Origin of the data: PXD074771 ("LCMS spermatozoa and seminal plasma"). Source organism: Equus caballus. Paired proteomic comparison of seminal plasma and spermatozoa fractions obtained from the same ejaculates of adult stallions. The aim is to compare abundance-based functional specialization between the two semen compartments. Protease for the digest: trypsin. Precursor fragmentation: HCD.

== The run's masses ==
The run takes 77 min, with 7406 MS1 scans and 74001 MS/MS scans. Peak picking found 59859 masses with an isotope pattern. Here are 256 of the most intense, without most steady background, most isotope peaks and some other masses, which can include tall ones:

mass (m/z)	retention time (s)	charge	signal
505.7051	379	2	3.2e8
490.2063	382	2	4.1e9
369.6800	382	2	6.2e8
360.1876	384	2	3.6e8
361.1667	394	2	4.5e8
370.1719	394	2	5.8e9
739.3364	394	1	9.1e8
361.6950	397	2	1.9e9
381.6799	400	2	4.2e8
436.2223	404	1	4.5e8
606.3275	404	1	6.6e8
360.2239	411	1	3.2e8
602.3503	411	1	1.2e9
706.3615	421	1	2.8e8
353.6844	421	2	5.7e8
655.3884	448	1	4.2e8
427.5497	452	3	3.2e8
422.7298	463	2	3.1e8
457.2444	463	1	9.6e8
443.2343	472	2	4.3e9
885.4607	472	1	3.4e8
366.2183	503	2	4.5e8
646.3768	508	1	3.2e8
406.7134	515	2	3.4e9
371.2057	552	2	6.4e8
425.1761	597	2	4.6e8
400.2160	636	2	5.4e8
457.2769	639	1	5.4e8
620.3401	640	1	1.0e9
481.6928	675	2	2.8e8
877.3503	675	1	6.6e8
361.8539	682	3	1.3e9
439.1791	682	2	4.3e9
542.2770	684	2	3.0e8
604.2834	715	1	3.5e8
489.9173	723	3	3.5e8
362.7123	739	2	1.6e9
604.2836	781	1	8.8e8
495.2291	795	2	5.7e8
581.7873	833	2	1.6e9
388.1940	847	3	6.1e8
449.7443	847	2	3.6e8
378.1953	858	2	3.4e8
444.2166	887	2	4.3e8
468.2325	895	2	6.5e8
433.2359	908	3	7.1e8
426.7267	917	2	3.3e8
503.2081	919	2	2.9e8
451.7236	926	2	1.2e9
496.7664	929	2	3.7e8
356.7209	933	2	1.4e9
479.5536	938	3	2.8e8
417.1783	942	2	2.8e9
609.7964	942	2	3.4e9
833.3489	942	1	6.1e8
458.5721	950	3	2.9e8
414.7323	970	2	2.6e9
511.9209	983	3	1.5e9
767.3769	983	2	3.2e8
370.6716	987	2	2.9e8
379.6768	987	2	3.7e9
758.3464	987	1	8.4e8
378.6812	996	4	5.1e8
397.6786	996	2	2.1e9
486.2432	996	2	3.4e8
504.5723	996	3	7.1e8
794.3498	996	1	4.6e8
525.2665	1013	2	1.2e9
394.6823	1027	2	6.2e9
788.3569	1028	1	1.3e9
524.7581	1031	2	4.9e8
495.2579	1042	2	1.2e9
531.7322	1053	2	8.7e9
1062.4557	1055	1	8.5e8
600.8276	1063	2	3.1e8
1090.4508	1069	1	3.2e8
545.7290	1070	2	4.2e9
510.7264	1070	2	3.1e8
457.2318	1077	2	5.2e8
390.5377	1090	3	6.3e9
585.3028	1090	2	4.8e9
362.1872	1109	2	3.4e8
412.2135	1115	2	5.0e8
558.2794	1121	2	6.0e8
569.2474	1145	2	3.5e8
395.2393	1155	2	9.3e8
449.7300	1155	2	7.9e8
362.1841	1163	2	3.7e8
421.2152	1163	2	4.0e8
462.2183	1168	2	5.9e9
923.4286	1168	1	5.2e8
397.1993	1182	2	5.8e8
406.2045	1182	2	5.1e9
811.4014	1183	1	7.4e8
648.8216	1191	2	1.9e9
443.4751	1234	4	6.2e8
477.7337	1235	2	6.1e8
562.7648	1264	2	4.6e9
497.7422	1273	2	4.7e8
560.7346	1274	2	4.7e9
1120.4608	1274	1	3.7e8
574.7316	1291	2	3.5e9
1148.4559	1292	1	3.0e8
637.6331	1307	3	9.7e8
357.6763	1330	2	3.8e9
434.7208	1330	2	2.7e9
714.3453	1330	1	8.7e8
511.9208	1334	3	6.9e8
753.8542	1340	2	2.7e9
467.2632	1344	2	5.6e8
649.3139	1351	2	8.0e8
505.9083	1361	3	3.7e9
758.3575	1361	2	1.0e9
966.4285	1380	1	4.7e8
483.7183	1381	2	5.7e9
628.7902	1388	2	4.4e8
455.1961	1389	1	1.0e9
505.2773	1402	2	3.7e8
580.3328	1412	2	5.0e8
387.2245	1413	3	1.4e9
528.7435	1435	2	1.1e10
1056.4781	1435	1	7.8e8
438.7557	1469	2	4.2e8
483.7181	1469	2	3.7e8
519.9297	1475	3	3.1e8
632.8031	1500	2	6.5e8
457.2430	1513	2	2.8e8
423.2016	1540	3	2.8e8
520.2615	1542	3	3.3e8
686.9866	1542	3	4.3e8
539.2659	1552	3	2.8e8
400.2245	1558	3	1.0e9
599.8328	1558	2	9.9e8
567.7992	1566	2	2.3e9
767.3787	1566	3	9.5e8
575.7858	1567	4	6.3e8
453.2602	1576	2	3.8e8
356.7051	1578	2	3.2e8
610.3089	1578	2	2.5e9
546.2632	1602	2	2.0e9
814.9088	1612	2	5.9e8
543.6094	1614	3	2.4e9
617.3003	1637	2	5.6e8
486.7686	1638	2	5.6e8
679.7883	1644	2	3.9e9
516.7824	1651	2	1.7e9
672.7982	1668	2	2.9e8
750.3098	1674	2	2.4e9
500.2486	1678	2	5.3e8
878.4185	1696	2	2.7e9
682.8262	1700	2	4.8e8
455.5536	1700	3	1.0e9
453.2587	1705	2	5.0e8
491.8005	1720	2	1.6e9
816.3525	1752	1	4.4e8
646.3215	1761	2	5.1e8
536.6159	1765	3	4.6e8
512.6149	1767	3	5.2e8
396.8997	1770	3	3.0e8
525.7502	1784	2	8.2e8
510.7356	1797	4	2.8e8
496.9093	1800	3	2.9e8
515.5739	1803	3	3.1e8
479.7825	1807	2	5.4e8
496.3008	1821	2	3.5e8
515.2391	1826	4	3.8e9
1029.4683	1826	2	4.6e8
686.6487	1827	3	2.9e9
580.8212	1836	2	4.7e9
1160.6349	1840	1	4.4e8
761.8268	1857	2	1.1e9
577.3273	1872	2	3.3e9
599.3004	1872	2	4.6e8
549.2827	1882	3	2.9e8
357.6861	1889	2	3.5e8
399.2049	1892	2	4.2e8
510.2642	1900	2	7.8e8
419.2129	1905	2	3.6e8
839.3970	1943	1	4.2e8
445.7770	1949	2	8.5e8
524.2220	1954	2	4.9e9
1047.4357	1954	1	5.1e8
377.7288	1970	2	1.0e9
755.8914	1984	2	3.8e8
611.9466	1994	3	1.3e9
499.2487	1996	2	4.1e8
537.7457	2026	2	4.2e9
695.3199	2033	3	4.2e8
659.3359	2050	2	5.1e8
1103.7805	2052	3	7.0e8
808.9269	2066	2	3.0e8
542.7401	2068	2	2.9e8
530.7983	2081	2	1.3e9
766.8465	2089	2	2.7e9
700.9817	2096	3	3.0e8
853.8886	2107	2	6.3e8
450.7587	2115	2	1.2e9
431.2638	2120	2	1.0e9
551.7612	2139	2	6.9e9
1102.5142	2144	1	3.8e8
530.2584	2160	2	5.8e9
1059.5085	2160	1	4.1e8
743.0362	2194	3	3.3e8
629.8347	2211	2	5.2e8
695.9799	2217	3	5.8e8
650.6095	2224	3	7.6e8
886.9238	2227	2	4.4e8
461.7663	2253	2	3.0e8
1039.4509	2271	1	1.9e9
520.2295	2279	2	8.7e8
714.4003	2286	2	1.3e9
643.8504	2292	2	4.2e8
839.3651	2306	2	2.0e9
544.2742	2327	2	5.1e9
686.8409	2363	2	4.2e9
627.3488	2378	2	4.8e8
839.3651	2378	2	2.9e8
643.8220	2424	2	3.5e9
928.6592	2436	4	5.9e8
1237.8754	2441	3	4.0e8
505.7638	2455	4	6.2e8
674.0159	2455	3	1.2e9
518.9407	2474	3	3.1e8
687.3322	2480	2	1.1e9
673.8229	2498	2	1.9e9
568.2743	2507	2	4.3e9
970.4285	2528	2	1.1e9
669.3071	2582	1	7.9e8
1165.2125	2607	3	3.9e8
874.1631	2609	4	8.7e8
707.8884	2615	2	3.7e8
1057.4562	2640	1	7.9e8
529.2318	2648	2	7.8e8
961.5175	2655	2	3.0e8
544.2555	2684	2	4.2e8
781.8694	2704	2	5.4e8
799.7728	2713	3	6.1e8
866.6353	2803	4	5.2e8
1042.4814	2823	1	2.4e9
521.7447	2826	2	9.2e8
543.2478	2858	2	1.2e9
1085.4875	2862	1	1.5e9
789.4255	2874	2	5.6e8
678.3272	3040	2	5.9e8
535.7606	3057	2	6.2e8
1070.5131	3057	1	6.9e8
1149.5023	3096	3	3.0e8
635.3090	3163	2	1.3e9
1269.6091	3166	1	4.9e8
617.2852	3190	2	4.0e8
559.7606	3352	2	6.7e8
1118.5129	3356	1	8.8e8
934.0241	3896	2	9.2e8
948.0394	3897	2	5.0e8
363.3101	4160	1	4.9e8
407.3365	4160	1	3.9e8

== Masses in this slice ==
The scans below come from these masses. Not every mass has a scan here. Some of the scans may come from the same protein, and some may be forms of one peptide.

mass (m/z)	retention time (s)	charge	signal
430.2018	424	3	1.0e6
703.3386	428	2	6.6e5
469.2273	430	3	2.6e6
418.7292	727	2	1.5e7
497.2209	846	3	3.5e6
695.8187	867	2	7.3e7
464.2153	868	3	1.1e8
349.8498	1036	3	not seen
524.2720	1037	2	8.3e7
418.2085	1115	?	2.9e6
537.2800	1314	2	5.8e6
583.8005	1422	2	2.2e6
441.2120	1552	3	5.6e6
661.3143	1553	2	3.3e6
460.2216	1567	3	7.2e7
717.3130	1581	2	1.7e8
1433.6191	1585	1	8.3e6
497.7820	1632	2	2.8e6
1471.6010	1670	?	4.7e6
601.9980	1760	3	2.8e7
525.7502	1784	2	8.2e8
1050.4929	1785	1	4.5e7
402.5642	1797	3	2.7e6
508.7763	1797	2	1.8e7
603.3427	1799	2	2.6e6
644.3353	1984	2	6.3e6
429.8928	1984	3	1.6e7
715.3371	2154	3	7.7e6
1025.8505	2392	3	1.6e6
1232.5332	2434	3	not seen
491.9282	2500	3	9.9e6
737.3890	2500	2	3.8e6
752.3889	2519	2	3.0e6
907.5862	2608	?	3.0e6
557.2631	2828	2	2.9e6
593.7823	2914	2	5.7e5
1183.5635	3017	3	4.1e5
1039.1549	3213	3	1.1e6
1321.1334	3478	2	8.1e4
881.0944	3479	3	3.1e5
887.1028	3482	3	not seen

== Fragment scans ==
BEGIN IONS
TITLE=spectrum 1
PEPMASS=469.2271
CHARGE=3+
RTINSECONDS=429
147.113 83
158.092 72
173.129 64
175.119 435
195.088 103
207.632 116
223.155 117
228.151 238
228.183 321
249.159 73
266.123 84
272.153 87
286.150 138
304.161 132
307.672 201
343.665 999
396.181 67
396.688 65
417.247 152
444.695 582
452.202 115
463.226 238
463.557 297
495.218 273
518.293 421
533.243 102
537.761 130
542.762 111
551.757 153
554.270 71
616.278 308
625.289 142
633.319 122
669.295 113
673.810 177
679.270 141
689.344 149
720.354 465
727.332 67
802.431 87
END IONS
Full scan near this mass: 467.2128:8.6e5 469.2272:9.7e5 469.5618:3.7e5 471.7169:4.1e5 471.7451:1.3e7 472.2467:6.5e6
Shortlist:
* RREEDSDTLER: almost certain, 99%
Protein: Tetraspanin (CD82, F7C8R2)
Peak identities: 158.092: y_1-17, 175.119: y_1, 286.150: b_4^2, 304.161: y_2, 343.665: b_5^2, 417.247: y_3, 444.695: b_7^2, 463.226: precursor-18^3, 463.557: precursor-17^3, 495.218: b_8^2, 518.293: y_4, 542.762: b_9-18^2, 551.757: b_9^2, 554.270: b_4-17, 616.278: b_10^2, 625.289: y_10^2, 633.319: y_5, 669.295: b_5-17, 720.354: y_6

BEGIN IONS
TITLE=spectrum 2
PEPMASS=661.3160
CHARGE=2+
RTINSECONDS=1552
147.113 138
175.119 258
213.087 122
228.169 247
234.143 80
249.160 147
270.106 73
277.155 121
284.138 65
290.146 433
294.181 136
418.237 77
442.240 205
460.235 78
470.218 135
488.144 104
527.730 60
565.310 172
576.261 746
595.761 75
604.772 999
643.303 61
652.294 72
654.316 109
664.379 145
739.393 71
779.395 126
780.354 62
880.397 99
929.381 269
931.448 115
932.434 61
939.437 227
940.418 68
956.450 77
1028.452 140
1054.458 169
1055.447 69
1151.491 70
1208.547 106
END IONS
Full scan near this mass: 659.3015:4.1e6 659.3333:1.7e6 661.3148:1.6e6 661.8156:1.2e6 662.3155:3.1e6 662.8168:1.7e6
Shortlist:
* IGPDC[+57.0215]DVFKDR: almost certain, 99%
Protein: Kazal-like domain-containing protein (A0A9L0R9V3)
Peak identities: 175.119: y_1, 213.087: internal-PD, 290.146: y_2, 418.237: y_3, 470.218: y_7^2, 488.144: internal-PDC[+57.0215]D, 527.730: y_8^2, 565.310: y_4, 576.261: y_9^2, 595.761: y_10-18^2, 604.772: y_10^2, 664.379: y_5, 779.395: y_6, 939.437: y_7, 1054.458: y_8, 1208.547: y_10

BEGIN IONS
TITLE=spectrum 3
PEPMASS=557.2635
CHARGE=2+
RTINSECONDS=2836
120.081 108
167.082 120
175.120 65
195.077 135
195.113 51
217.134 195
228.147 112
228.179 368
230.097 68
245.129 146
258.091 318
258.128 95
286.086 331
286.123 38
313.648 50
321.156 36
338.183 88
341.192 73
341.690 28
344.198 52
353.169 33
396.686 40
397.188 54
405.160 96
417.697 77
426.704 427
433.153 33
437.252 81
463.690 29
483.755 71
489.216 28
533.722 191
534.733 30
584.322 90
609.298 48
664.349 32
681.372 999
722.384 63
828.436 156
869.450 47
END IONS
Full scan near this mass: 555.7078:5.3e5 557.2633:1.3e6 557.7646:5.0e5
Shortlist: unidentified

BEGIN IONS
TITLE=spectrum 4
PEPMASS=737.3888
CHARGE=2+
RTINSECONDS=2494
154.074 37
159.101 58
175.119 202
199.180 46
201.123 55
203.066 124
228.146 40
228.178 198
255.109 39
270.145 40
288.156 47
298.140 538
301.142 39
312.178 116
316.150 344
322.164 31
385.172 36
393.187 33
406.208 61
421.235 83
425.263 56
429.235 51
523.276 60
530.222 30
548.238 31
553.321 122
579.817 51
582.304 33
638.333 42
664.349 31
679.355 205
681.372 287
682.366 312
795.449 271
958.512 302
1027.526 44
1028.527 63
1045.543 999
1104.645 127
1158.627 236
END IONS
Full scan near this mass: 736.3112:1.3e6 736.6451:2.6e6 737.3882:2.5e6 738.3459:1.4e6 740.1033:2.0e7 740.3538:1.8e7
Shortlist:
* DSLISYLEQIHR: almost certain, 99%
Protein: Carboxypeptidase E (CPE, A0A9L0RG82)
Peak identities: 175.119: y_1, 201.123: internal-SL, 203.066: b_2, 288.156: a_3, 298.140: b_3-18, 312.178: y_2, 316.150: b_3, 425.263: y_3, 429.235: b_4, 523.276: y_8^2, 553.321: y_4, 579.817: y_9^2, 664.349: y_5-18, 682.366: y_5, 795.449: y_6, 958.512: y_7, 1027.526: y_8-18, 1045.543: y_8, 1158.627: y_9

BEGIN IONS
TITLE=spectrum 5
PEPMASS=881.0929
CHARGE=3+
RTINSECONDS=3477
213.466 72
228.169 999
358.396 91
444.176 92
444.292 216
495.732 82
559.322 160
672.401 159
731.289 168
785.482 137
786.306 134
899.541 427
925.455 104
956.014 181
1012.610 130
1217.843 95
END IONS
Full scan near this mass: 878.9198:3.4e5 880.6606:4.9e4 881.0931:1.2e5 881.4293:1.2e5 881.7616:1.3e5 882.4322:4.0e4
Shortlist:
* EEGSEQAPPMSEDELINLIDGVLR: highly likely, 90%
Protein: Multiple coagulation factor deficiency protein-like protein (K9K4A2)
Peak identities: 444.292: y_4, 559.322: y_5, 672.401: y_6, 731.289: b_7, 785.482: y_7, 899.541: y_8, 956.014: y_17^2, 1012.610: y_9

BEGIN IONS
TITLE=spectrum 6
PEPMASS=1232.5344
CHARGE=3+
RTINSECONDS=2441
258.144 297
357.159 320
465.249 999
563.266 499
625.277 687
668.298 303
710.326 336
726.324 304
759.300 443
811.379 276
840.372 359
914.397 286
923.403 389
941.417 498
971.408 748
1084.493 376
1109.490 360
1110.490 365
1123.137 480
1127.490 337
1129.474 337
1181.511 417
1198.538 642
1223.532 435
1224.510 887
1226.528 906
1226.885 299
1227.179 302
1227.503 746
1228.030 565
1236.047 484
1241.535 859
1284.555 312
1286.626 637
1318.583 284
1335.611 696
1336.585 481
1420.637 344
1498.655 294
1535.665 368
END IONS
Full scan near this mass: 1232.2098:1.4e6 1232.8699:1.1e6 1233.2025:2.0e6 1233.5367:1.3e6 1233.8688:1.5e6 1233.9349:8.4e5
Shortlist: unassigned

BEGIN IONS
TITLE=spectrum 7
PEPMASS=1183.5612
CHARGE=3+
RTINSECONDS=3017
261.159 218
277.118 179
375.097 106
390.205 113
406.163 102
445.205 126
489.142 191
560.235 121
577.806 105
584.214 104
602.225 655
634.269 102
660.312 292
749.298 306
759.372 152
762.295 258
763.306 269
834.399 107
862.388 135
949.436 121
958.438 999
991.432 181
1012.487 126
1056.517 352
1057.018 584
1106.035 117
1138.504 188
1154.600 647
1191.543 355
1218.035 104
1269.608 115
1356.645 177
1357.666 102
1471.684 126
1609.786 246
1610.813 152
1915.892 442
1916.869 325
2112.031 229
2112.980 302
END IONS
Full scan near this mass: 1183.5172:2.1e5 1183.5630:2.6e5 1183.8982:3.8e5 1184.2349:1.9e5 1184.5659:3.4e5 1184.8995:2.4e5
Shortlist:
* IFEEDEVEFISVPVPEFADSDPANIVHDFNK: almost certain, 99%
Protein: Integral membrane protein 2 (ITM2B, A0A9L0S909)
Peak identities: 261.159: b_2, 277.118: internal-FE, 390.205: b_3, 406.163: internal-FEE, 560.235: internal-PEFAD, 577.806: y_10^2, 634.269: b_5, 660.312: y_5, 759.372: y_6, 763.306: b_6, 862.388: b_7, 949.436: y_17-18^2, 958.438: y_17^2, 991.432: b_8, 1056.517: y_19^2, 1057.018: y_19^2 iso1, 1106.035: y_20^2, 1138.504: b_9, 1154.600: y_10, 1269.608: y_11, 1356.645: y_12, 1471.684: y_13, 1915.892: y_17, 2112.031: y_19

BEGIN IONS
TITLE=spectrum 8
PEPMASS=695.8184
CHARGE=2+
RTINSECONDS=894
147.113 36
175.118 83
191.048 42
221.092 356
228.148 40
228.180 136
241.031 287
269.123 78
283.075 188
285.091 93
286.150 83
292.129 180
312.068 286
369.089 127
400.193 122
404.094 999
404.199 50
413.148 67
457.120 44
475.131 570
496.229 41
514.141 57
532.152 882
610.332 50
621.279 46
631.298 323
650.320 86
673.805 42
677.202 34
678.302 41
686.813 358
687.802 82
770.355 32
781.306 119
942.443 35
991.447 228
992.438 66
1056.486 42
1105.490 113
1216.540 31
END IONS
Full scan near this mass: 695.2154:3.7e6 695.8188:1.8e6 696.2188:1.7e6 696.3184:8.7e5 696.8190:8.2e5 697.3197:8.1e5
Shortlist:
* ERNPIC[+57.0215]ATNC[+57.0215]R: almost certain, 99%
Protein: Kazal-like domain-containing protein (A0A9L0R9V3)
Peak identities: 175.118: y_1, 269.123: b_2-17, 286.150: b_2, 400.193: b_3, 496.229: y_8^2, 610.332: b_5, 621.279: y_5, 631.298: y_10^2, 686.813: precursor-18^2, 770.355: b_6, 781.306: y_6, 942.443: b_8, 991.447: y_8, 1056.486: b_9, 1105.490: y_9, 1216.540: b_10

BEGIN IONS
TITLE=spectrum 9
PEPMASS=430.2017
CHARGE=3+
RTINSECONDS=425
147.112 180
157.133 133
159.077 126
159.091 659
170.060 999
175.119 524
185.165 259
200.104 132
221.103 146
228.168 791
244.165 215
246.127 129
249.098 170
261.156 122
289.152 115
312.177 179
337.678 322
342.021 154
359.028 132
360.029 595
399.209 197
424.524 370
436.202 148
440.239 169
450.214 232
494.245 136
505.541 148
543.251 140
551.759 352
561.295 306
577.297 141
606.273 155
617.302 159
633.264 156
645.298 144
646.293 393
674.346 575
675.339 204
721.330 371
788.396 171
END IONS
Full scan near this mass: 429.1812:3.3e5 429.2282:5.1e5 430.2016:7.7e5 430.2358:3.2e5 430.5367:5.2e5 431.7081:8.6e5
Shortlist:
* WDAQNPHQHR: almost certain, 99%
Protein: Hepatocyte growth factor-like protein (MST1, A0A9L0S9Z6)
Peak identities: 159.091: imm(W), 175.119: y_1, 289.152: y_4^2, 312.177: y_2, 337.678: y_5^2, 424.524: precursor-17^3, 440.239: y_3, 450.214: y_7-17^2, 494.245: y_8^2, 543.251: y_9-17^2, 551.759: y_9^2, 577.297: y_4, 674.346: y_5, 788.396: y_6

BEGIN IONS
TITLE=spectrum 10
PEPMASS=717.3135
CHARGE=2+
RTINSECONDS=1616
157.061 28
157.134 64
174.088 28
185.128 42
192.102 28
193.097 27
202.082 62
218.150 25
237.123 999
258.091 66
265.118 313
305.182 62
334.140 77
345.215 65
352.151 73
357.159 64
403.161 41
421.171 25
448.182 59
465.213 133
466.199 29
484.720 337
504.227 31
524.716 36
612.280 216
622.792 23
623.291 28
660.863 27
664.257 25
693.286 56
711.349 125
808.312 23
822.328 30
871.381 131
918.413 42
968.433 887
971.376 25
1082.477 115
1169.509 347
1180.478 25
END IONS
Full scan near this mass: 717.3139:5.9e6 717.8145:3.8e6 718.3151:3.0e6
Shortlist:
* TYSNPC[+57.0215]VFC[+57.0215]SAK: almost certain, 99%
Protein: Kazal-like domain-containing protein (A0A9L0R9V3)
Peak identities: 174.088: internal-SN-28, 202.082: internal-SN, 218.150: y_2, 237.123: a_2, 258.091: internal-PC[+57.0215], 265.118: b_2, 305.182: y_3, 334.140: b_3-18, 352.151: b_3, 357.159: internal-PC[+57.0215]V, 448.182: b_4-18, 465.213: y_4, 484.720: y_8^2, 504.227: internal-PC[+57.0215]VF, 612.280: y_5, 664.257: internal-PC[+57.0215]VFC[+57.0215], 711.349: y_6, 871.381: y_7, 968.433: y_8, 1082.477: y_9, 1169.509: y_10

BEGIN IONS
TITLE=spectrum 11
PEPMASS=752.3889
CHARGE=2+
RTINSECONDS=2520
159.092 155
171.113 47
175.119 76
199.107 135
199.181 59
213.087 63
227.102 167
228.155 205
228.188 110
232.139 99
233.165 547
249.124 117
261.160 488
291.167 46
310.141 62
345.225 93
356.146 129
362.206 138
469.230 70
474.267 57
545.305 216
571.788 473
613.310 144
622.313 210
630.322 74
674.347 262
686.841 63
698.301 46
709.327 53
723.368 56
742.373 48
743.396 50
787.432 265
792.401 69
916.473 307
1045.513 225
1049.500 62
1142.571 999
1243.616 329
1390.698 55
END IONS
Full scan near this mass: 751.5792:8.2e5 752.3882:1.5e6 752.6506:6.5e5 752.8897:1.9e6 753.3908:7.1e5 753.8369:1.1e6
Shortlist:
* IFTPEELEAEIGR: almost certain, 99%
Protein: Heat shock 70 kDa protein 13 (HSPA13, F6Z4B4)
Peak identities: 171.113: internal-IG, 175.119: y_1, 199.107: internal-TP, 227.102: internal-PE, 232.139: y_2, 233.165: a_2, 249.124: internal-FT, 261.160: b_2, 345.225: y_3, 356.146: internal-PEE, 362.206: b_3, 469.230: internal-PEEL, 474.267: y_4, 545.305: y_5, 571.788: y_10^2, 613.310: y_11-18^2, 622.313: y_11^2, 674.347: y_6, 686.841: y_12-18^2, 787.432: y_7, 916.473: y_8, 1045.513: y_9, 1142.571: y_10, 1243.616: y_11

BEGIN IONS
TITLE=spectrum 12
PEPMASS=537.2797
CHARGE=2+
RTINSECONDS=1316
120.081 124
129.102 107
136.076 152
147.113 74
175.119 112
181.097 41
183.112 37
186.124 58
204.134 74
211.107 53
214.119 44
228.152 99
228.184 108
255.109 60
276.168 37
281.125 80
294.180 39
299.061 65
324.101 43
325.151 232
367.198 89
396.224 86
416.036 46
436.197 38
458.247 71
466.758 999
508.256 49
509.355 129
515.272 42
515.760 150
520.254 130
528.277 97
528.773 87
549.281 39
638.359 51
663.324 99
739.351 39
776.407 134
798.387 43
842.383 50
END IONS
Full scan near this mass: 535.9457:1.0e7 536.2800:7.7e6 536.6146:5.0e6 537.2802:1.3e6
Shortlist:
* [+26.0157]-DRLNLC[+57.0215]TR: highly likely, 85%
Protein: Kazal-like domain-containing protein (A0A9L0R9V3)
Peak identities: 175.119: y_1, 276.168: y_2, 281.125: b_2-17, 436.197: y_3, 458.247: y_7-17^2, 466.758: y_7^2, 508.256: b_4-17, 528.277: precursor-18^2, 549.281: y_4, 638.359: b_5, 663.324: y_5, 776.407: y_6, 798.387: b_6

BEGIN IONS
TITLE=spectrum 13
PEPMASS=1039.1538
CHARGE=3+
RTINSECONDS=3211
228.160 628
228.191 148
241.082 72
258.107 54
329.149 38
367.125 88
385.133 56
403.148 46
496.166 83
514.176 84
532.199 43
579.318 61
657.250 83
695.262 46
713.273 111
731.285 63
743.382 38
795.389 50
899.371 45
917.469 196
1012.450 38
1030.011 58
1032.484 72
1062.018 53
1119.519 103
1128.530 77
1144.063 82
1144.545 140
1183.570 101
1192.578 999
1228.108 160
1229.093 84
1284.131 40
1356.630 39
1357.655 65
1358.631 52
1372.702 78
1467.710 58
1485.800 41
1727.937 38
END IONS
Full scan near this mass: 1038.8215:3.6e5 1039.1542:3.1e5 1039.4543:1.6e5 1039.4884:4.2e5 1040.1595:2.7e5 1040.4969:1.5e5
Shortlist:
* EEGSEQAPPMSEDELINLIDGVLRDDDK picked at isotope +1: highly likely, 90%
Protein: Multiple coagulation factor deficiency protein-like protein (K9K4A2)
Peak identities: 241.082: b_2-18, 258.107: internal-EQ, 385.133: b_4-18, 403.148: b_4, 514.176: b_5-18, 532.199: b_5, 713.273: b_7-18, 731.285: b_7, 743.382: y_6-18, 917.469: y_8, 1030.011: y_18^2, 1032.484: y_9, 1144.063: y_20^2, 1183.570: y_21-18^2, 1192.578: y_21^2, 1228.108: y_22^2, 1356.630: y_24^2, 1372.702: y_12, 1485.800: y_13, 1727.937: y_15

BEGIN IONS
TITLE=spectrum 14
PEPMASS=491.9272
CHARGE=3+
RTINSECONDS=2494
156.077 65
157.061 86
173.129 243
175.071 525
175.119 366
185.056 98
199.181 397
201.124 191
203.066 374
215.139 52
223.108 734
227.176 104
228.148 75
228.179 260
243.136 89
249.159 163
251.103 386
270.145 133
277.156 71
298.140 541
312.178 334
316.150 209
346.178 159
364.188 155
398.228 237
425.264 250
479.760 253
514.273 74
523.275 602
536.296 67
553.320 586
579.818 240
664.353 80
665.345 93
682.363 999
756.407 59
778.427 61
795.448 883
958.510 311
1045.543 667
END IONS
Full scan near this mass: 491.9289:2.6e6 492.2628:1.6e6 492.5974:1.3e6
Same neutral mass as scan 4, at another charge and at about the same time. Shared peaks include scan 4's y_3, y_4, y_5, y_6, y_7, y_8, y_8^2 and y_9^2.
Shortlist:
* DSLISYLEQIHR: almost certain, 99%
Protein: Carboxypeptidase E (CPE, A0A9L0RG82)
Peak identities: 173.129: internal-SL-28, 175.071: a_2, 175.119: y_1, 185.056: b_2-18, 199.181: internal-LI-28, 201.124: internal-SL, 203.066: b_2, 215.139: internal-LE-28, 223.108: internal-SY-28, 227.176: internal-LI, 243.136: internal-LE, 249.159: internal-YL-28, 251.103: internal-SY, 277.156: internal-YL, 298.140: b_3-18, 312.178: y_2, 316.150: b_3, 346.178: internal-ISY-18, 364.188: internal-ISY, 398.228: y_6^2, 425.264: y_3, 479.760: y_7^2, 514.273: y_8-18^2, 523.275: y_8^2, 536.296: y_4-17, 553.320: y_4, 579.818: y_9^2, 664.353: y_5-18, 682.363: y_5, 778.427: y_6-17, 795.448: y_6, 958.510: y_7, 1045.543: y_8

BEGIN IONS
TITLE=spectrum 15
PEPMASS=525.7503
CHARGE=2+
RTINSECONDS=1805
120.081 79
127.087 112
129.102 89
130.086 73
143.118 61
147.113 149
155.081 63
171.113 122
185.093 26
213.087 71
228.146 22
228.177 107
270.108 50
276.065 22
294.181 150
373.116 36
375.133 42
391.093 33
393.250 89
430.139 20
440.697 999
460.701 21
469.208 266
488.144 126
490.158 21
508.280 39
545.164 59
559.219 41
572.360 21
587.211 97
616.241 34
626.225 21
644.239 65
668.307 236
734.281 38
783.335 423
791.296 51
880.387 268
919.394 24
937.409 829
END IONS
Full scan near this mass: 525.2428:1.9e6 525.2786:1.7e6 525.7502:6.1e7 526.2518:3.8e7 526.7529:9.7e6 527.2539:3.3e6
Against scan 2, the neutral mass is about 271.13 Da lighter. Shifted by that mass, divided by the ion's charge: that scan's y_4 to 294.181 (y_2 here), y_5 to 393.250 (y_3 here), y_7 to 668.307 (y_5 here), y_8 to 783.335 (y_6 here), y_9^2 to 440.697 (y_7^2 here).
Shortlist:
* IGPDC[+57.0215]DVFK: almost certain, 99%
Protein: Kazal-like domain-containing protein (A0A9L0R9V3)
Peak identities: 120.081: imm(F), 127.087: internal-GP-28, 129.102: y_1-18, 130.086: y_1-17, 143.118: a_2, 147.113: y_1, 155.081: internal-GP, 171.113: b_2, 185.093: internal-PD-28, 213.087: internal-PD, 270.108: internal-GPD, 276.065: internal-DC[+57.0215], 294.181: y_2, 373.116: internal-PDC[+57.0215], 375.133: internal-C[+57.0215]DV, 391.093: internal-DC[+57.0215]D, 393.250: y_3, 430.139: internal-GPDC[+57.0215], 440.697: y_7^2, 469.208: y_8^2, 488.144: internal-PDC[+57.0215]D, 490.158: internal-DC[+57.0215]DV, 508.280: y_4, 587.211: internal-PDC[+57.0215]DV, 668.307: y_5, 734.281: internal-PDC[+57.0215]DVF, 783.335: y_6, 880.387: y_7, 919.394: y_8-18, 937.409: y_8

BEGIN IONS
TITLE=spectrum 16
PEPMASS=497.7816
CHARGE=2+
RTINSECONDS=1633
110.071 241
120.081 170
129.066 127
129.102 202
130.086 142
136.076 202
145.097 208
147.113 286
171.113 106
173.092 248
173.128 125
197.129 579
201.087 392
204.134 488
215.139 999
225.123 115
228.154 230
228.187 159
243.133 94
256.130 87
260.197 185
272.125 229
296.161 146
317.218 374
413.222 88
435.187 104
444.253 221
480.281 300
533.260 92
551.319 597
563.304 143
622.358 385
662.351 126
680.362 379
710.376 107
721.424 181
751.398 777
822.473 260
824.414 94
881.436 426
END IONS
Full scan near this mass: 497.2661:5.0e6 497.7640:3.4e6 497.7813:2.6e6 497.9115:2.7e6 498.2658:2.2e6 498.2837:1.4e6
Shortlist:
* ATTVFNTLK: almost certain, 99%
Protein: Sperm equatorial segment protein 1 (SPESP1, A0A3Q2HFA8)
Peak identities: 120.081: imm(F), 129.102: y_1-18, 130.086: y_1-17, 145.097: a_2, 147.113: y_1, 173.092: b_2, 256.130: b_3-18, 260.197: y_2, 622.358: y_5, 721.424: y_6, 822.473: y_7
Another precursor seems to contribute: IGNFSTDIK/2 at m/z 497.76, with 171.113: b_2, 563.304: y_5, 710.376: y_6, 824.414: y_7, 881.436: y_8

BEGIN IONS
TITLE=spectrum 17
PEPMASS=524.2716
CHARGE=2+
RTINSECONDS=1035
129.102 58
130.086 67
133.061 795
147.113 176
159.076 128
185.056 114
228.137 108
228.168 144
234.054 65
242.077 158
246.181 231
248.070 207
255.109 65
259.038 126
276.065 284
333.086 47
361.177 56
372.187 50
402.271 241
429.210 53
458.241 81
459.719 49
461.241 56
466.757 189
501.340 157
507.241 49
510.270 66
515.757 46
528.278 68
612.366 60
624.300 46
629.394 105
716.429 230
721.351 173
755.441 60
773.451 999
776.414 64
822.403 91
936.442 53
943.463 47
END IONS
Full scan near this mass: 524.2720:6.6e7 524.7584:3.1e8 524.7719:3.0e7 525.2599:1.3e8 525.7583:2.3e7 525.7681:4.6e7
Shortlist:
* DRLNLC[+57.0215]TR: highly likely, 90%
Protein: Kazal-like domain-containing protein (A0A9L0R9V3)
Peak identities: 255.109: b_2-17, 458.241: y_7-17^2, 466.757: y_7^2, 515.757: precursor-17^2, 776.414: y_6
Another precursor seems to contribute: DC[+57.0215]GSQVGVVK/2 at m/z 524.76, with 147.113: y_1, 246.181: y_2, 276.065: b_2, 333.086: b_3, 402.271: y_4, 501.340: y_5, 629.394: y_6, 716.429: y_7, 773.451: y_8

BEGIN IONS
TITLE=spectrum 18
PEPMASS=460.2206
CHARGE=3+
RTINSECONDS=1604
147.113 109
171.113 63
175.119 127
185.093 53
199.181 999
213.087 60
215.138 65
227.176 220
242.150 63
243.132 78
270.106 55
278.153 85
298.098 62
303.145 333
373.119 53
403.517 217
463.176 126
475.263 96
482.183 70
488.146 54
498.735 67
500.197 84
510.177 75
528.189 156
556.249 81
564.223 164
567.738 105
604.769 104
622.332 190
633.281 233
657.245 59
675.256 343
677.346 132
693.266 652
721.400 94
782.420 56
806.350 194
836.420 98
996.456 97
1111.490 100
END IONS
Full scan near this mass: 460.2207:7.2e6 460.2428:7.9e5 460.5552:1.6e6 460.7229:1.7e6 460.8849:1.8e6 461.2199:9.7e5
Compared with scan 2, this peptide measures about 57.02 Da heavier. Recurring here: that scan's y_1. Shifted by that mass: that scan's y_3 to 475.263, y_4 to 622.332, y_5 to 721.400, y_6 to 836.420, y_7 to 996.456.
Shortlist:
* IGPDC[+57.0215]DVFK[+57.0215]DR: more likely than not, 70%
Protein: Kazal-like domain-containing protein (A0A9L0R9V3), if the peptide is right
Peak identities: 171.113: b_2, 175.119: y_1, 373.119: internal-PDC[+57.0215], 403.517: y_9^3, 475.263: y_3, 488.146: internal-PDC[+57.0215]D, 498.735: y_7^2, 556.249: y_8^2, 604.769: y_9^2, 622.332: y_4, 633.281: y_10^2, 721.400: y_5, 836.420: y_6, 996.456: y_7, 1111.490: y_8

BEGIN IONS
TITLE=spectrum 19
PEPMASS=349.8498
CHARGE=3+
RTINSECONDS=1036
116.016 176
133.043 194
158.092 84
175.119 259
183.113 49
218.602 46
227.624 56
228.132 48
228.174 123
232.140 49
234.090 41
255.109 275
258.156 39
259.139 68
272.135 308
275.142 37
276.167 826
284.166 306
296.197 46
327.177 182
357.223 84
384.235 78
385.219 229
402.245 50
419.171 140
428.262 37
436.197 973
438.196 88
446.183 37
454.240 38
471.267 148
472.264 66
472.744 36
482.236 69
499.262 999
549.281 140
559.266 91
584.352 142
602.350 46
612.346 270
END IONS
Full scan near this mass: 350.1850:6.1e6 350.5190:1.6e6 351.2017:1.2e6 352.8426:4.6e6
Compared with scan 12, this peptide measures about 26.02 Da lighter. The peaks in common include that scan's y_1, y_2, y_3 and y_4. Shifted by that mass: scan 12's b_5 to 612.346.
Shortlist:
* DRLNLC[+57.0215]TR: almost certain, 99%
Protein: Kazal-like domain-containing protein (A0A9L0R9V3)
Peak identities: 133.043: imm(C(cam)), 158.092: y_1-17, 175.119: y_1, 218.602: y_3^2, 255.109: b_2-17, 258.156: y_2-18, 259.139: y_2-17, 272.135: b_2, 275.142: y_4^2, 276.167: y_2, 357.223: a_3, 384.235: internal-RLN, 385.219: b_3, 419.171: y_3-17, 436.197: y_3, 471.267: a_4, 482.236: b_4-17, 499.262: b_4, 549.281: y_4, 584.352: a_5, 612.346: b_5

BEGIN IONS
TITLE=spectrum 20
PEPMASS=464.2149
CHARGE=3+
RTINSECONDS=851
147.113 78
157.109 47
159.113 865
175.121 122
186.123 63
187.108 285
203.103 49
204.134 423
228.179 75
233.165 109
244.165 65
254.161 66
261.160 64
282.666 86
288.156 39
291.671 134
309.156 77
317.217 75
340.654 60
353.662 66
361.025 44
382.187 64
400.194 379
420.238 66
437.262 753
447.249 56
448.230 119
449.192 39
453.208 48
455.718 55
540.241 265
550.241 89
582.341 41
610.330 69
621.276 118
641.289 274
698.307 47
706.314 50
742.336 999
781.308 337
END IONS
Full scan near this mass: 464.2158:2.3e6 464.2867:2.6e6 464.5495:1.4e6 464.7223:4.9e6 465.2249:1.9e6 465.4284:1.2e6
Same neutral mass as scan 8, at another charge. The peaks in common include that scan's b_3, b_5, y_1, y_5 and y_6.
Shortlist:
* ERNPIC[+57.0215]ATNC[+57.0215]R: almost certain, 99%
Protein: Kazal-like domain-containing protein (A0A9L0R9V3)
Peak identities: 157.109: y_1-18, 175.121: y_1, 382.187: b_3-18, 400.194: b_3, 449.192: y_3, 550.241: y_4, 610.330: b_5, 621.276: y_5, 781.308: y_6

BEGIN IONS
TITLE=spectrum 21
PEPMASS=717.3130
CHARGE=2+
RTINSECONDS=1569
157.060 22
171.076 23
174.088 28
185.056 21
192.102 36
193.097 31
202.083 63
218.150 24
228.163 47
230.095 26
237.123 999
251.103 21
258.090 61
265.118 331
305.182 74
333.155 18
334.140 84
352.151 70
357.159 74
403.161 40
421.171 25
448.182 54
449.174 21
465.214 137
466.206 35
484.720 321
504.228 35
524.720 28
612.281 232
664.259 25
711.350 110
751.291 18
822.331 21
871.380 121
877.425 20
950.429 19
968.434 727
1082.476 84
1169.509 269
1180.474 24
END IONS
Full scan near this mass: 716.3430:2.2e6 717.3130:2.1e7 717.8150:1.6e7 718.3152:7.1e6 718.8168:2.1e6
Same precursor as scan 10. Shared peaks include that scan's y_4, y_5, y_6, y_7, y_8, y_8^2, y_9 and y_10.
Shortlist:
* TYSNPC[+57.0215]VFC[+57.0215]SAK: almost certain, 99%
Protein: Kazal-like domain-containing protein (A0A9L0R9V3)
Peak identities: 174.088: internal-SN-28, 202.083: internal-SN, 218.150: y_2, 230.095: internal-PC[+57.0215]-28, 237.123: a_2, 251.103: internal-YS, 258.090: internal-PC[+57.0215], 265.118: b_2, 305.182: y_3, 334.140: b_3-18, 352.151: b_3, 357.159: internal-PC[+57.0215]V, 448.182: b_4-18, 465.214: y_4, 484.720: y_8^2, 504.228: internal-PC[+57.0215]VF, 612.281: y_5, 664.259: internal-PC[+57.0215]VFC[+57.0215], 711.350: y_6, 751.291: internal-PC[+57.0215]VFC[+57.0215]S, 871.380: y_7, 950.429: y_8-18, 968.434: y_8, 1082.476: y_9, 1169.509: y_10

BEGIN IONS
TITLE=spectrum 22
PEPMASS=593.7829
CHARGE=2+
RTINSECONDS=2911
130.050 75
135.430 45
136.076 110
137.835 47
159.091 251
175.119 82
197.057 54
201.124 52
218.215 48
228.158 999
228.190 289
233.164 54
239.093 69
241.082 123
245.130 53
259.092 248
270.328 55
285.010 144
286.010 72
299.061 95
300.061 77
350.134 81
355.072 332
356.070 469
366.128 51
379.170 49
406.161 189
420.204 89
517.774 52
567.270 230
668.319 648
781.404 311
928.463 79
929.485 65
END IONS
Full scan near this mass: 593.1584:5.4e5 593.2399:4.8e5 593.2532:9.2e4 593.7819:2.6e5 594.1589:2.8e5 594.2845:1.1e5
Shortlist:
* [+27.9949]-TEFLTFMNR: highly likely, 85%
Protein: Protein S100 (S100A11, F7BND9)
Peak identities: 130.050: b_1, 175.119: y_1, 241.082: b_2-18, 259.092: b_2, 406.161: b_3, 420.204: y_3, 567.270: y_4, 668.319: y_5, 781.404: y_6, 928.463: y_7

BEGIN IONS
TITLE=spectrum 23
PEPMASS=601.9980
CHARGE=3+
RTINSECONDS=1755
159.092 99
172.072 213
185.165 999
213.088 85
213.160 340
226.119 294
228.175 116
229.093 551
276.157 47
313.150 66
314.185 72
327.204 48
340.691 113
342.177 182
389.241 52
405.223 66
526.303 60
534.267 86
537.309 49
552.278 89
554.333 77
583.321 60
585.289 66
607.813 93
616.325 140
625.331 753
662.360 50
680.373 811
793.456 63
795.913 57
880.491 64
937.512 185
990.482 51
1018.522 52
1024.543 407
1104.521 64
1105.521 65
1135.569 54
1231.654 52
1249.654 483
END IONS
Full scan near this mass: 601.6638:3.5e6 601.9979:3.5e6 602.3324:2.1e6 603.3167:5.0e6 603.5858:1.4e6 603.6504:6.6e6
Shortlist: not identified

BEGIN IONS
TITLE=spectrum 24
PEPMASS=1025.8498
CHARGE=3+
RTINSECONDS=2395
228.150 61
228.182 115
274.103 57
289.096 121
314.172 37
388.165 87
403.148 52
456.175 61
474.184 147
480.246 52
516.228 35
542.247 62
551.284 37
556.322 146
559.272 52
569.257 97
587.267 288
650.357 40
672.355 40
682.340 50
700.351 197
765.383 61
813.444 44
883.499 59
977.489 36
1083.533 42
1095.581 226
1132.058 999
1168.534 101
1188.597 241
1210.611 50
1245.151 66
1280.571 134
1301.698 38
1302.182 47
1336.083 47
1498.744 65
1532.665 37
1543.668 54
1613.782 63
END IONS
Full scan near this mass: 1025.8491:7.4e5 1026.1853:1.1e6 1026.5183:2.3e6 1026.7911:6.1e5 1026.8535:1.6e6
Shortlist:
* SGEEALIIPPDAVAVDC[+57.0215]KDPDEVVPVGQR: almost certain, 99%
Protein: Integral membrane protein 2 (ITM2B, A0A9L0S909)
Peak identities: 274.103: b_3, 314.172: internal-EAL, 403.148: b_4, 456.175: b_5-18, 474.184: b_5, 480.246: internal-PPDAV, 551.284: internal-PPDAVA, 556.322: y_5, 559.272: a_6, 569.257: b_6-18, 587.267: b_6, 672.355: a_7, 682.340: b_7-18, 700.351: b_7, 813.444: b_8, 883.499: y_8, 977.489: y_18^2, 1083.533: y_20^2, 1095.581: y_10, 1132.058: y_21^2, 1188.597: y_22^2, 1210.611: y_11, 1245.151: y_23^2, 1301.698: y_24^2, 1498.744: y_13, 1613.782: y_14

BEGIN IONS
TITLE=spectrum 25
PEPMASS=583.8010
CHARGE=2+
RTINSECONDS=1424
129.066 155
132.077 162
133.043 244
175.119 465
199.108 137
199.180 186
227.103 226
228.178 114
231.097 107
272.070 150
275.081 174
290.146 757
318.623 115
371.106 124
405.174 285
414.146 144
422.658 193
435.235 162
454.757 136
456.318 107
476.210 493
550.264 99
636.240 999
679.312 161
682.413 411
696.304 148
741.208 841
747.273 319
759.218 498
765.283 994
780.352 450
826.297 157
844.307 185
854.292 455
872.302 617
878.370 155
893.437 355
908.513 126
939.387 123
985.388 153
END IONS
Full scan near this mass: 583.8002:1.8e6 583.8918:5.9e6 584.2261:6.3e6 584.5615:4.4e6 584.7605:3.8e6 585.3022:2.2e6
Shortlist:
* EEPEPEPVLK: highly likely, 90%
Protein: Sperm equatorial segment protein 1 (SPESP1, A0A3Q2HFA8)
Peak identities: 231.097: a_2, 454.757: y_8^2, 456.318: y_4, 682.413: y_6, 908.513: y_8
Another precursor seems to contribute: EC[+57.0215]C[+57.0215]HGDLLEC[+57.0215]ADDR/3 at m/z 583.89, with 175.119: y_1, 290.146: y_2, 405.174: y_3, 476.210: y_4, 636.240: y_5, 759.218: b_6, 765.283: y_6, 872.302: b_7, 878.370: y_7, 985.388: b_8

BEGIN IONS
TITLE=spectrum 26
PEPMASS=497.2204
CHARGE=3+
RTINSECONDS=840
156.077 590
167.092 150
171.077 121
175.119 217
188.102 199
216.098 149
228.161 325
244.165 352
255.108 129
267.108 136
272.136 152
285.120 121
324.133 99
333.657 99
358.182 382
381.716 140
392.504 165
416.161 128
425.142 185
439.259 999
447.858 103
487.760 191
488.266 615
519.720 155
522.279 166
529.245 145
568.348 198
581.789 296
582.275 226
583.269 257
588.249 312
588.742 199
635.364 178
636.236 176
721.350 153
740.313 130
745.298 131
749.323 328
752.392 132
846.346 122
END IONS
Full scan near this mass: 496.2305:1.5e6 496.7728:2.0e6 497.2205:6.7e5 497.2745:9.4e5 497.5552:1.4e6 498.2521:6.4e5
Shortlist:
* NTVHDQEHIMEH: almost certain, 99%
Protein: Multiple coagulation factor deficiency protein-like protein (K9K4A2)
Peak identities: 156.077: y_1, 188.102: a_2, 216.098: b_2, 267.108: y_2-18, 285.120: y_2, 333.657: y_5^2, 392.504: y_9^3, 416.161: y_3, 519.720: y_8^2, 529.245: y_4, 588.249: y_9^2

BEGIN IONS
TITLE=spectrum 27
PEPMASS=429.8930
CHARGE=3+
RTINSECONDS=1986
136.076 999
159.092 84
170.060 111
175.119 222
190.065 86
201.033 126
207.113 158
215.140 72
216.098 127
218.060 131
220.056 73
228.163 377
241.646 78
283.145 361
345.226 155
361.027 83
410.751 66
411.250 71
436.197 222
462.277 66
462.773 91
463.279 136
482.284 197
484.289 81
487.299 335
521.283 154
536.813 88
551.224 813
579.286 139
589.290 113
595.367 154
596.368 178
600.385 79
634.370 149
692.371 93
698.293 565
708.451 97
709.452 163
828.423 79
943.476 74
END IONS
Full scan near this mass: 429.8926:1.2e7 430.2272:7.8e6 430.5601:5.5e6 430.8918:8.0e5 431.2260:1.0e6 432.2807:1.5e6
Shortlist:
* GC[+57.0215]FSQLLHGIR: almost certain, 99%
Protein: Tetraspanin-1 (LURAP1, F6PSZ4)
Peak identities: 175.119: y_1, 190.065: a_2, 218.060: b_2, 241.646: y_4^2, 345.226: y_3, 462.277: y_8^2, 482.284: y_4, 595.367: y_5, 708.451: y_6

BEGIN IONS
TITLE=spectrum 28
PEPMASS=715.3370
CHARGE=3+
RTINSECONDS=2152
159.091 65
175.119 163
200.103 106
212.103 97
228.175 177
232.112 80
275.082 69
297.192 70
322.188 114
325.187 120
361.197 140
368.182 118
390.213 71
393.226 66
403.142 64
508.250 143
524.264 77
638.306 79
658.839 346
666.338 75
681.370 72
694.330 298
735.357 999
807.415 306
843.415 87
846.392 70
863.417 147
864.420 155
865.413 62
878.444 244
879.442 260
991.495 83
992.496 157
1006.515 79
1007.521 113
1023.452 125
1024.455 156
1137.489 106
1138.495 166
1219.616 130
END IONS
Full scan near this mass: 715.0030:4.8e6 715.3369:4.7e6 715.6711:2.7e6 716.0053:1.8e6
Shortlist: unknown
Part of the spectrum fits: ALHADWLAQNC[+57.0215]QPNYWR/3 at m/z 715.00, with 175.119: y_1, 322.188: b_3, 361.197: y_2, 393.226: b_4, 508.250: b_5, 524.264: y_3, 638.306: y_4, 694.330: b_6, 735.357: y_5, 807.415: b_7, 863.417: y_6, 1006.515: b_9, 1023.452: y_7, 1137.489: y_8

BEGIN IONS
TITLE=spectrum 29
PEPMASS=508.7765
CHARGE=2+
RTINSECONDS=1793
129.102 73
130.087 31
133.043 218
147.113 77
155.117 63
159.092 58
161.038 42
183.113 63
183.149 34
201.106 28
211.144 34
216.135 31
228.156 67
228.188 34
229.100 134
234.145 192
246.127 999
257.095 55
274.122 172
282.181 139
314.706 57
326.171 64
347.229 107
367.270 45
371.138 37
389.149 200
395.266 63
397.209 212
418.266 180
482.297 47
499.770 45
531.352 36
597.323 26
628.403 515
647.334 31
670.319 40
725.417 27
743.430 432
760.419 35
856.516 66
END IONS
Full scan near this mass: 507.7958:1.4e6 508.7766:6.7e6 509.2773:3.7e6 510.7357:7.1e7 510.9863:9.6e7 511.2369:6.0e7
Shortlist: unknown

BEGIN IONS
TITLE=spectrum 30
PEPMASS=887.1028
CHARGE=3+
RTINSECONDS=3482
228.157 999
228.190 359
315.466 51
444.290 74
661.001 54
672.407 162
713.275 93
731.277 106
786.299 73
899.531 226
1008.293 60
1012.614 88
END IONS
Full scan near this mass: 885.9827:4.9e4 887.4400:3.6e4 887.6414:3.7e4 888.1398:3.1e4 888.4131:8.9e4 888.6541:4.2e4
Shortlist:
* EEGSEQAPPM[+15.9949]SEDELINLIDGVLR picked at isotope +2: about even, 55%
Protein: Multiple coagulation factor deficiency protein-like protein (K9K4A2), if the peptide is right
Peak identities: 444.290: y_4, 672.407: y_6, 713.275: b_7-18, 731.277: b_7, 899.531: y_8, 1012.614: y_9

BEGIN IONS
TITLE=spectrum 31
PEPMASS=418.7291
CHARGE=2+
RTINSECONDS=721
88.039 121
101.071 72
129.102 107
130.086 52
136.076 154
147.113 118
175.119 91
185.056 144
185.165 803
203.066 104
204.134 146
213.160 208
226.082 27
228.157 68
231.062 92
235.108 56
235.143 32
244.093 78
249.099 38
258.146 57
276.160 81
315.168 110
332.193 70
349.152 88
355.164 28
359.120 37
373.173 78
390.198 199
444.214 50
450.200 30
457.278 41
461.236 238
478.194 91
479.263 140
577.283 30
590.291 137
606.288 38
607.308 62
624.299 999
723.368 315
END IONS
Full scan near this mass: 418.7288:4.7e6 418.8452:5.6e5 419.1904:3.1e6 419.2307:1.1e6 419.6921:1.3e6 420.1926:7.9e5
Shortlist:
* IVYANEK: almost certain, 99%
Protein: Carboxypeptidase E (CPE, A0A9L0RG82)
Peak identities: 129.102: y_1-18, 130.086: y_1-17, 136.076: imm(Y), 147.113: y_1, 185.165: a_2, 213.160: b_2, 226.082: internal-NE-18, 235.108: internal-YA, 244.093: internal-NE, 258.146: y_2-18, 349.152: internal-YAN, 373.173: y_3-17, 390.198: y_3, 461.236: y_4, 478.194: internal-YANE, 606.288: y_5-18, 624.299: y_5, 723.368: y_6

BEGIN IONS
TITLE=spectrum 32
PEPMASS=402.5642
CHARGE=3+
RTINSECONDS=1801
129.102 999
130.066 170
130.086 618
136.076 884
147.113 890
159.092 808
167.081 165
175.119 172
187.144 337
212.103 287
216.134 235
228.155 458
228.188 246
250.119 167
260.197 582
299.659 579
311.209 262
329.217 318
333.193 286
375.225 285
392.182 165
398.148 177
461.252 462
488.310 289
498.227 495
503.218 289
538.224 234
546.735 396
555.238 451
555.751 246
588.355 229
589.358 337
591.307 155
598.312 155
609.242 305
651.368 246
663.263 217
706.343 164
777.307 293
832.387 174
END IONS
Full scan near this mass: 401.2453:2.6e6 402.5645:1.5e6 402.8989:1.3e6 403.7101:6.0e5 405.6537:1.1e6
Shortlist:
* SKLPEYLDIK: almost certain, 99%
Protein: Sperm equatorial segment protein 1 (SPESP1, A0A3Q2HFA8)
Peak identities: 129.102: y_1-18, 130.086: y_1-17, 136.076: imm(Y), 147.113: y_1, 216.134: b_2, 260.197: y_2, 311.209: b_3-18, 329.217: b_3, 375.225: y_3, 392.182: internal-YLD, 488.310: y_4, 651.368: y_5

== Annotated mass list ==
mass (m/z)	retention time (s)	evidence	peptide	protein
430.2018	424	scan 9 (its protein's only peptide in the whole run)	WDAQNPHQHR	MST1 (rests on one peptide)
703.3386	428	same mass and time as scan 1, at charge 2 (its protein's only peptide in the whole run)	RREEDSDTLER	CD82 (rests on one peptide)
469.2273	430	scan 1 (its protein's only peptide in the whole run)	RREEDSDTLER	CD82 (rests on one peptide)
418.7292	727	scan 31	IVYANEK	CPE
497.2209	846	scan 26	NTVHDQEHIMEH	Multiple coagulation factor deficiency protein-like protein (K9K4A2)
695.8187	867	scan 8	ERNPIC[+57.0215]ATNC[+57.0215]R	Kazal-like domain-containing protein (A0A9L0R9V3)
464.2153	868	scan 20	ERNPIC[+57.0215]ATNC[+57.0215]R	Kazal-like domain-containing protein (A0A9L0R9V3)
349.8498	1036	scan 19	DRLNLC[+57.0215]TR	Kazal-like domain-containing protein (A0A9L0R9V3)
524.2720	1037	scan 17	DRLNLC[+57.0215]TR	Kazal-like domain-containing protein (A0A9L0R9V3)
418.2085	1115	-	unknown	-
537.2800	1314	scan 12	[+26.0157]-DRLNLC[+57.0215]TR	Kazal-like domain-containing protein (A0A9L0R9V3)
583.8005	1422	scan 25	EEPEPEPVLK	SPESP1
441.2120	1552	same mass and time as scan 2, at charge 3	IGPDC[+57.0215]DVFKDR	Kazal-like domain-containing protein (A0A9L0R9V3)
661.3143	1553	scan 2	IGPDC[+57.0215]DVFKDR	Kazal-like domain-containing protein (A0A9L0R9V3)
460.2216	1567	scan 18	IGPDC[+57.0215]DVFK[+57.0215]DR (uncertain)	Kazal-like domain-containing protein (A0A9L0R9V3), if the peptide is right
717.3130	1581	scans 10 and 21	TYSNPC[+57.0215]VFC[+57.0215]SAK	Kazal-like domain-containing protein (A0A9L0R9V3)
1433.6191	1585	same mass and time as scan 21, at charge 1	TYSNPC[+57.0215]VFC[+57.0215]SAK	Kazal-like domain-containing protein (A0A9L0R9V3)
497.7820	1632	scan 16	ATTVFNTLK	SPESP1
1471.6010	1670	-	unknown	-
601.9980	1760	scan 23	unknown	-
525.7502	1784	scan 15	IGPDC[+57.0215]DVFK	Kazal-like domain-containing protein (A0A9L0R9V3)
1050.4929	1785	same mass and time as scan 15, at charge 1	IGPDC[+57.0215]DVFK	Kazal-like domain-containing protein (A0A9L0R9V3)
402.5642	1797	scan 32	SKLPEYLDIK	SPESP1
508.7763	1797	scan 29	unknown	-
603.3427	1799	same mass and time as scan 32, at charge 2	SKLPEYLDIK	SPESP1
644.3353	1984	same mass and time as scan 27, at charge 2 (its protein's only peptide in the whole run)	GC[+57.0215]FSQLLHGIR	LURAP1 (rests on one peptide)
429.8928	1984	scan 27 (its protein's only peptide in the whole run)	GC[+57.0215]FSQLLHGIR	LURAP1 (rests on one peptide)
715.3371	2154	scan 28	unknown	-
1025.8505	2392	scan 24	SGEEALIIPPDAVAVDC[+57.0215]KDPDEVVPVGQR	ITM2B
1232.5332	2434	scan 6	unknown	-
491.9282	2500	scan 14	DSLISYLEQIHR	CPE
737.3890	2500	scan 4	DSLISYLEQIHR	CPE
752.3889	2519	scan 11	IFTPEELEAEIGR	HSPA13
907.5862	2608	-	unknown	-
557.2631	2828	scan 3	unknown	-
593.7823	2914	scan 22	[+27.9949]-TEFLTFMNR	S100A11
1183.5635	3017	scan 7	IFEEDEVEFISVPVPEFADSDPANIVHDFNK	ITM2B
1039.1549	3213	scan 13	EEGSEQAPPMSEDELINLIDGVLRDDDK picked at isotope +1	Multiple coagulation factor deficiency protein-like protein (K9K4A2)
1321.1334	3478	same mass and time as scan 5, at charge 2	EEGSEQAPPMSEDELINLIDGVLR	Multiple coagulation factor deficiency protein-like protein (K9K4A2)
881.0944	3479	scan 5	EEGSEQAPPMSEDELINLIDGVLR	Multiple coagulation factor deficiency protein-like protein (K9K4A2)
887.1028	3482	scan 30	EEGSEQAPPM[+15.9949]SEDELINLIDGVLR picked at isotope +2 (uncertain)	Multiple coagulation factor deficiency protein-like protein (K9K4A2), if the peptide is right

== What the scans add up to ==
- Scans 2, 8, 10, 12, 15, 17, 19, 20 and 21: 5 peptides of Kazal-like domain-containing protein (A0A9L0R9V3). These scans cover residues 35-74 of its 89 residues. Scan 18 may belong here too.
- Scans 4, 14 and 31: 2 peptides of Carboxypeptidase E (CPE, A0A9L0RG82). These scans cover residues 197-203 and 373-384 of its 486 residues.
- Scans 5, 13 and 26: 3 peptides of Multiple coagulation factor deficiency protein-like protein (K9K4A2). These scans cover residues 44-55 and 103-130 of its 146 residues. Scan 30 may belong here too.
- Scans 7 and 24: 2 peptides of Integral membrane protein 2 (ITM2B, A0A9L0S909). These scans cover residues 22-50 and 121-151 of its 266 residues.
- Scans 16, 25 and 32: 3 peptides of Sperm equatorial segment protein 1 (SPESP1, A0A3Q2HFA8). These scans cover residues 135-144, 297-306 and 316-324 of its 355 residues.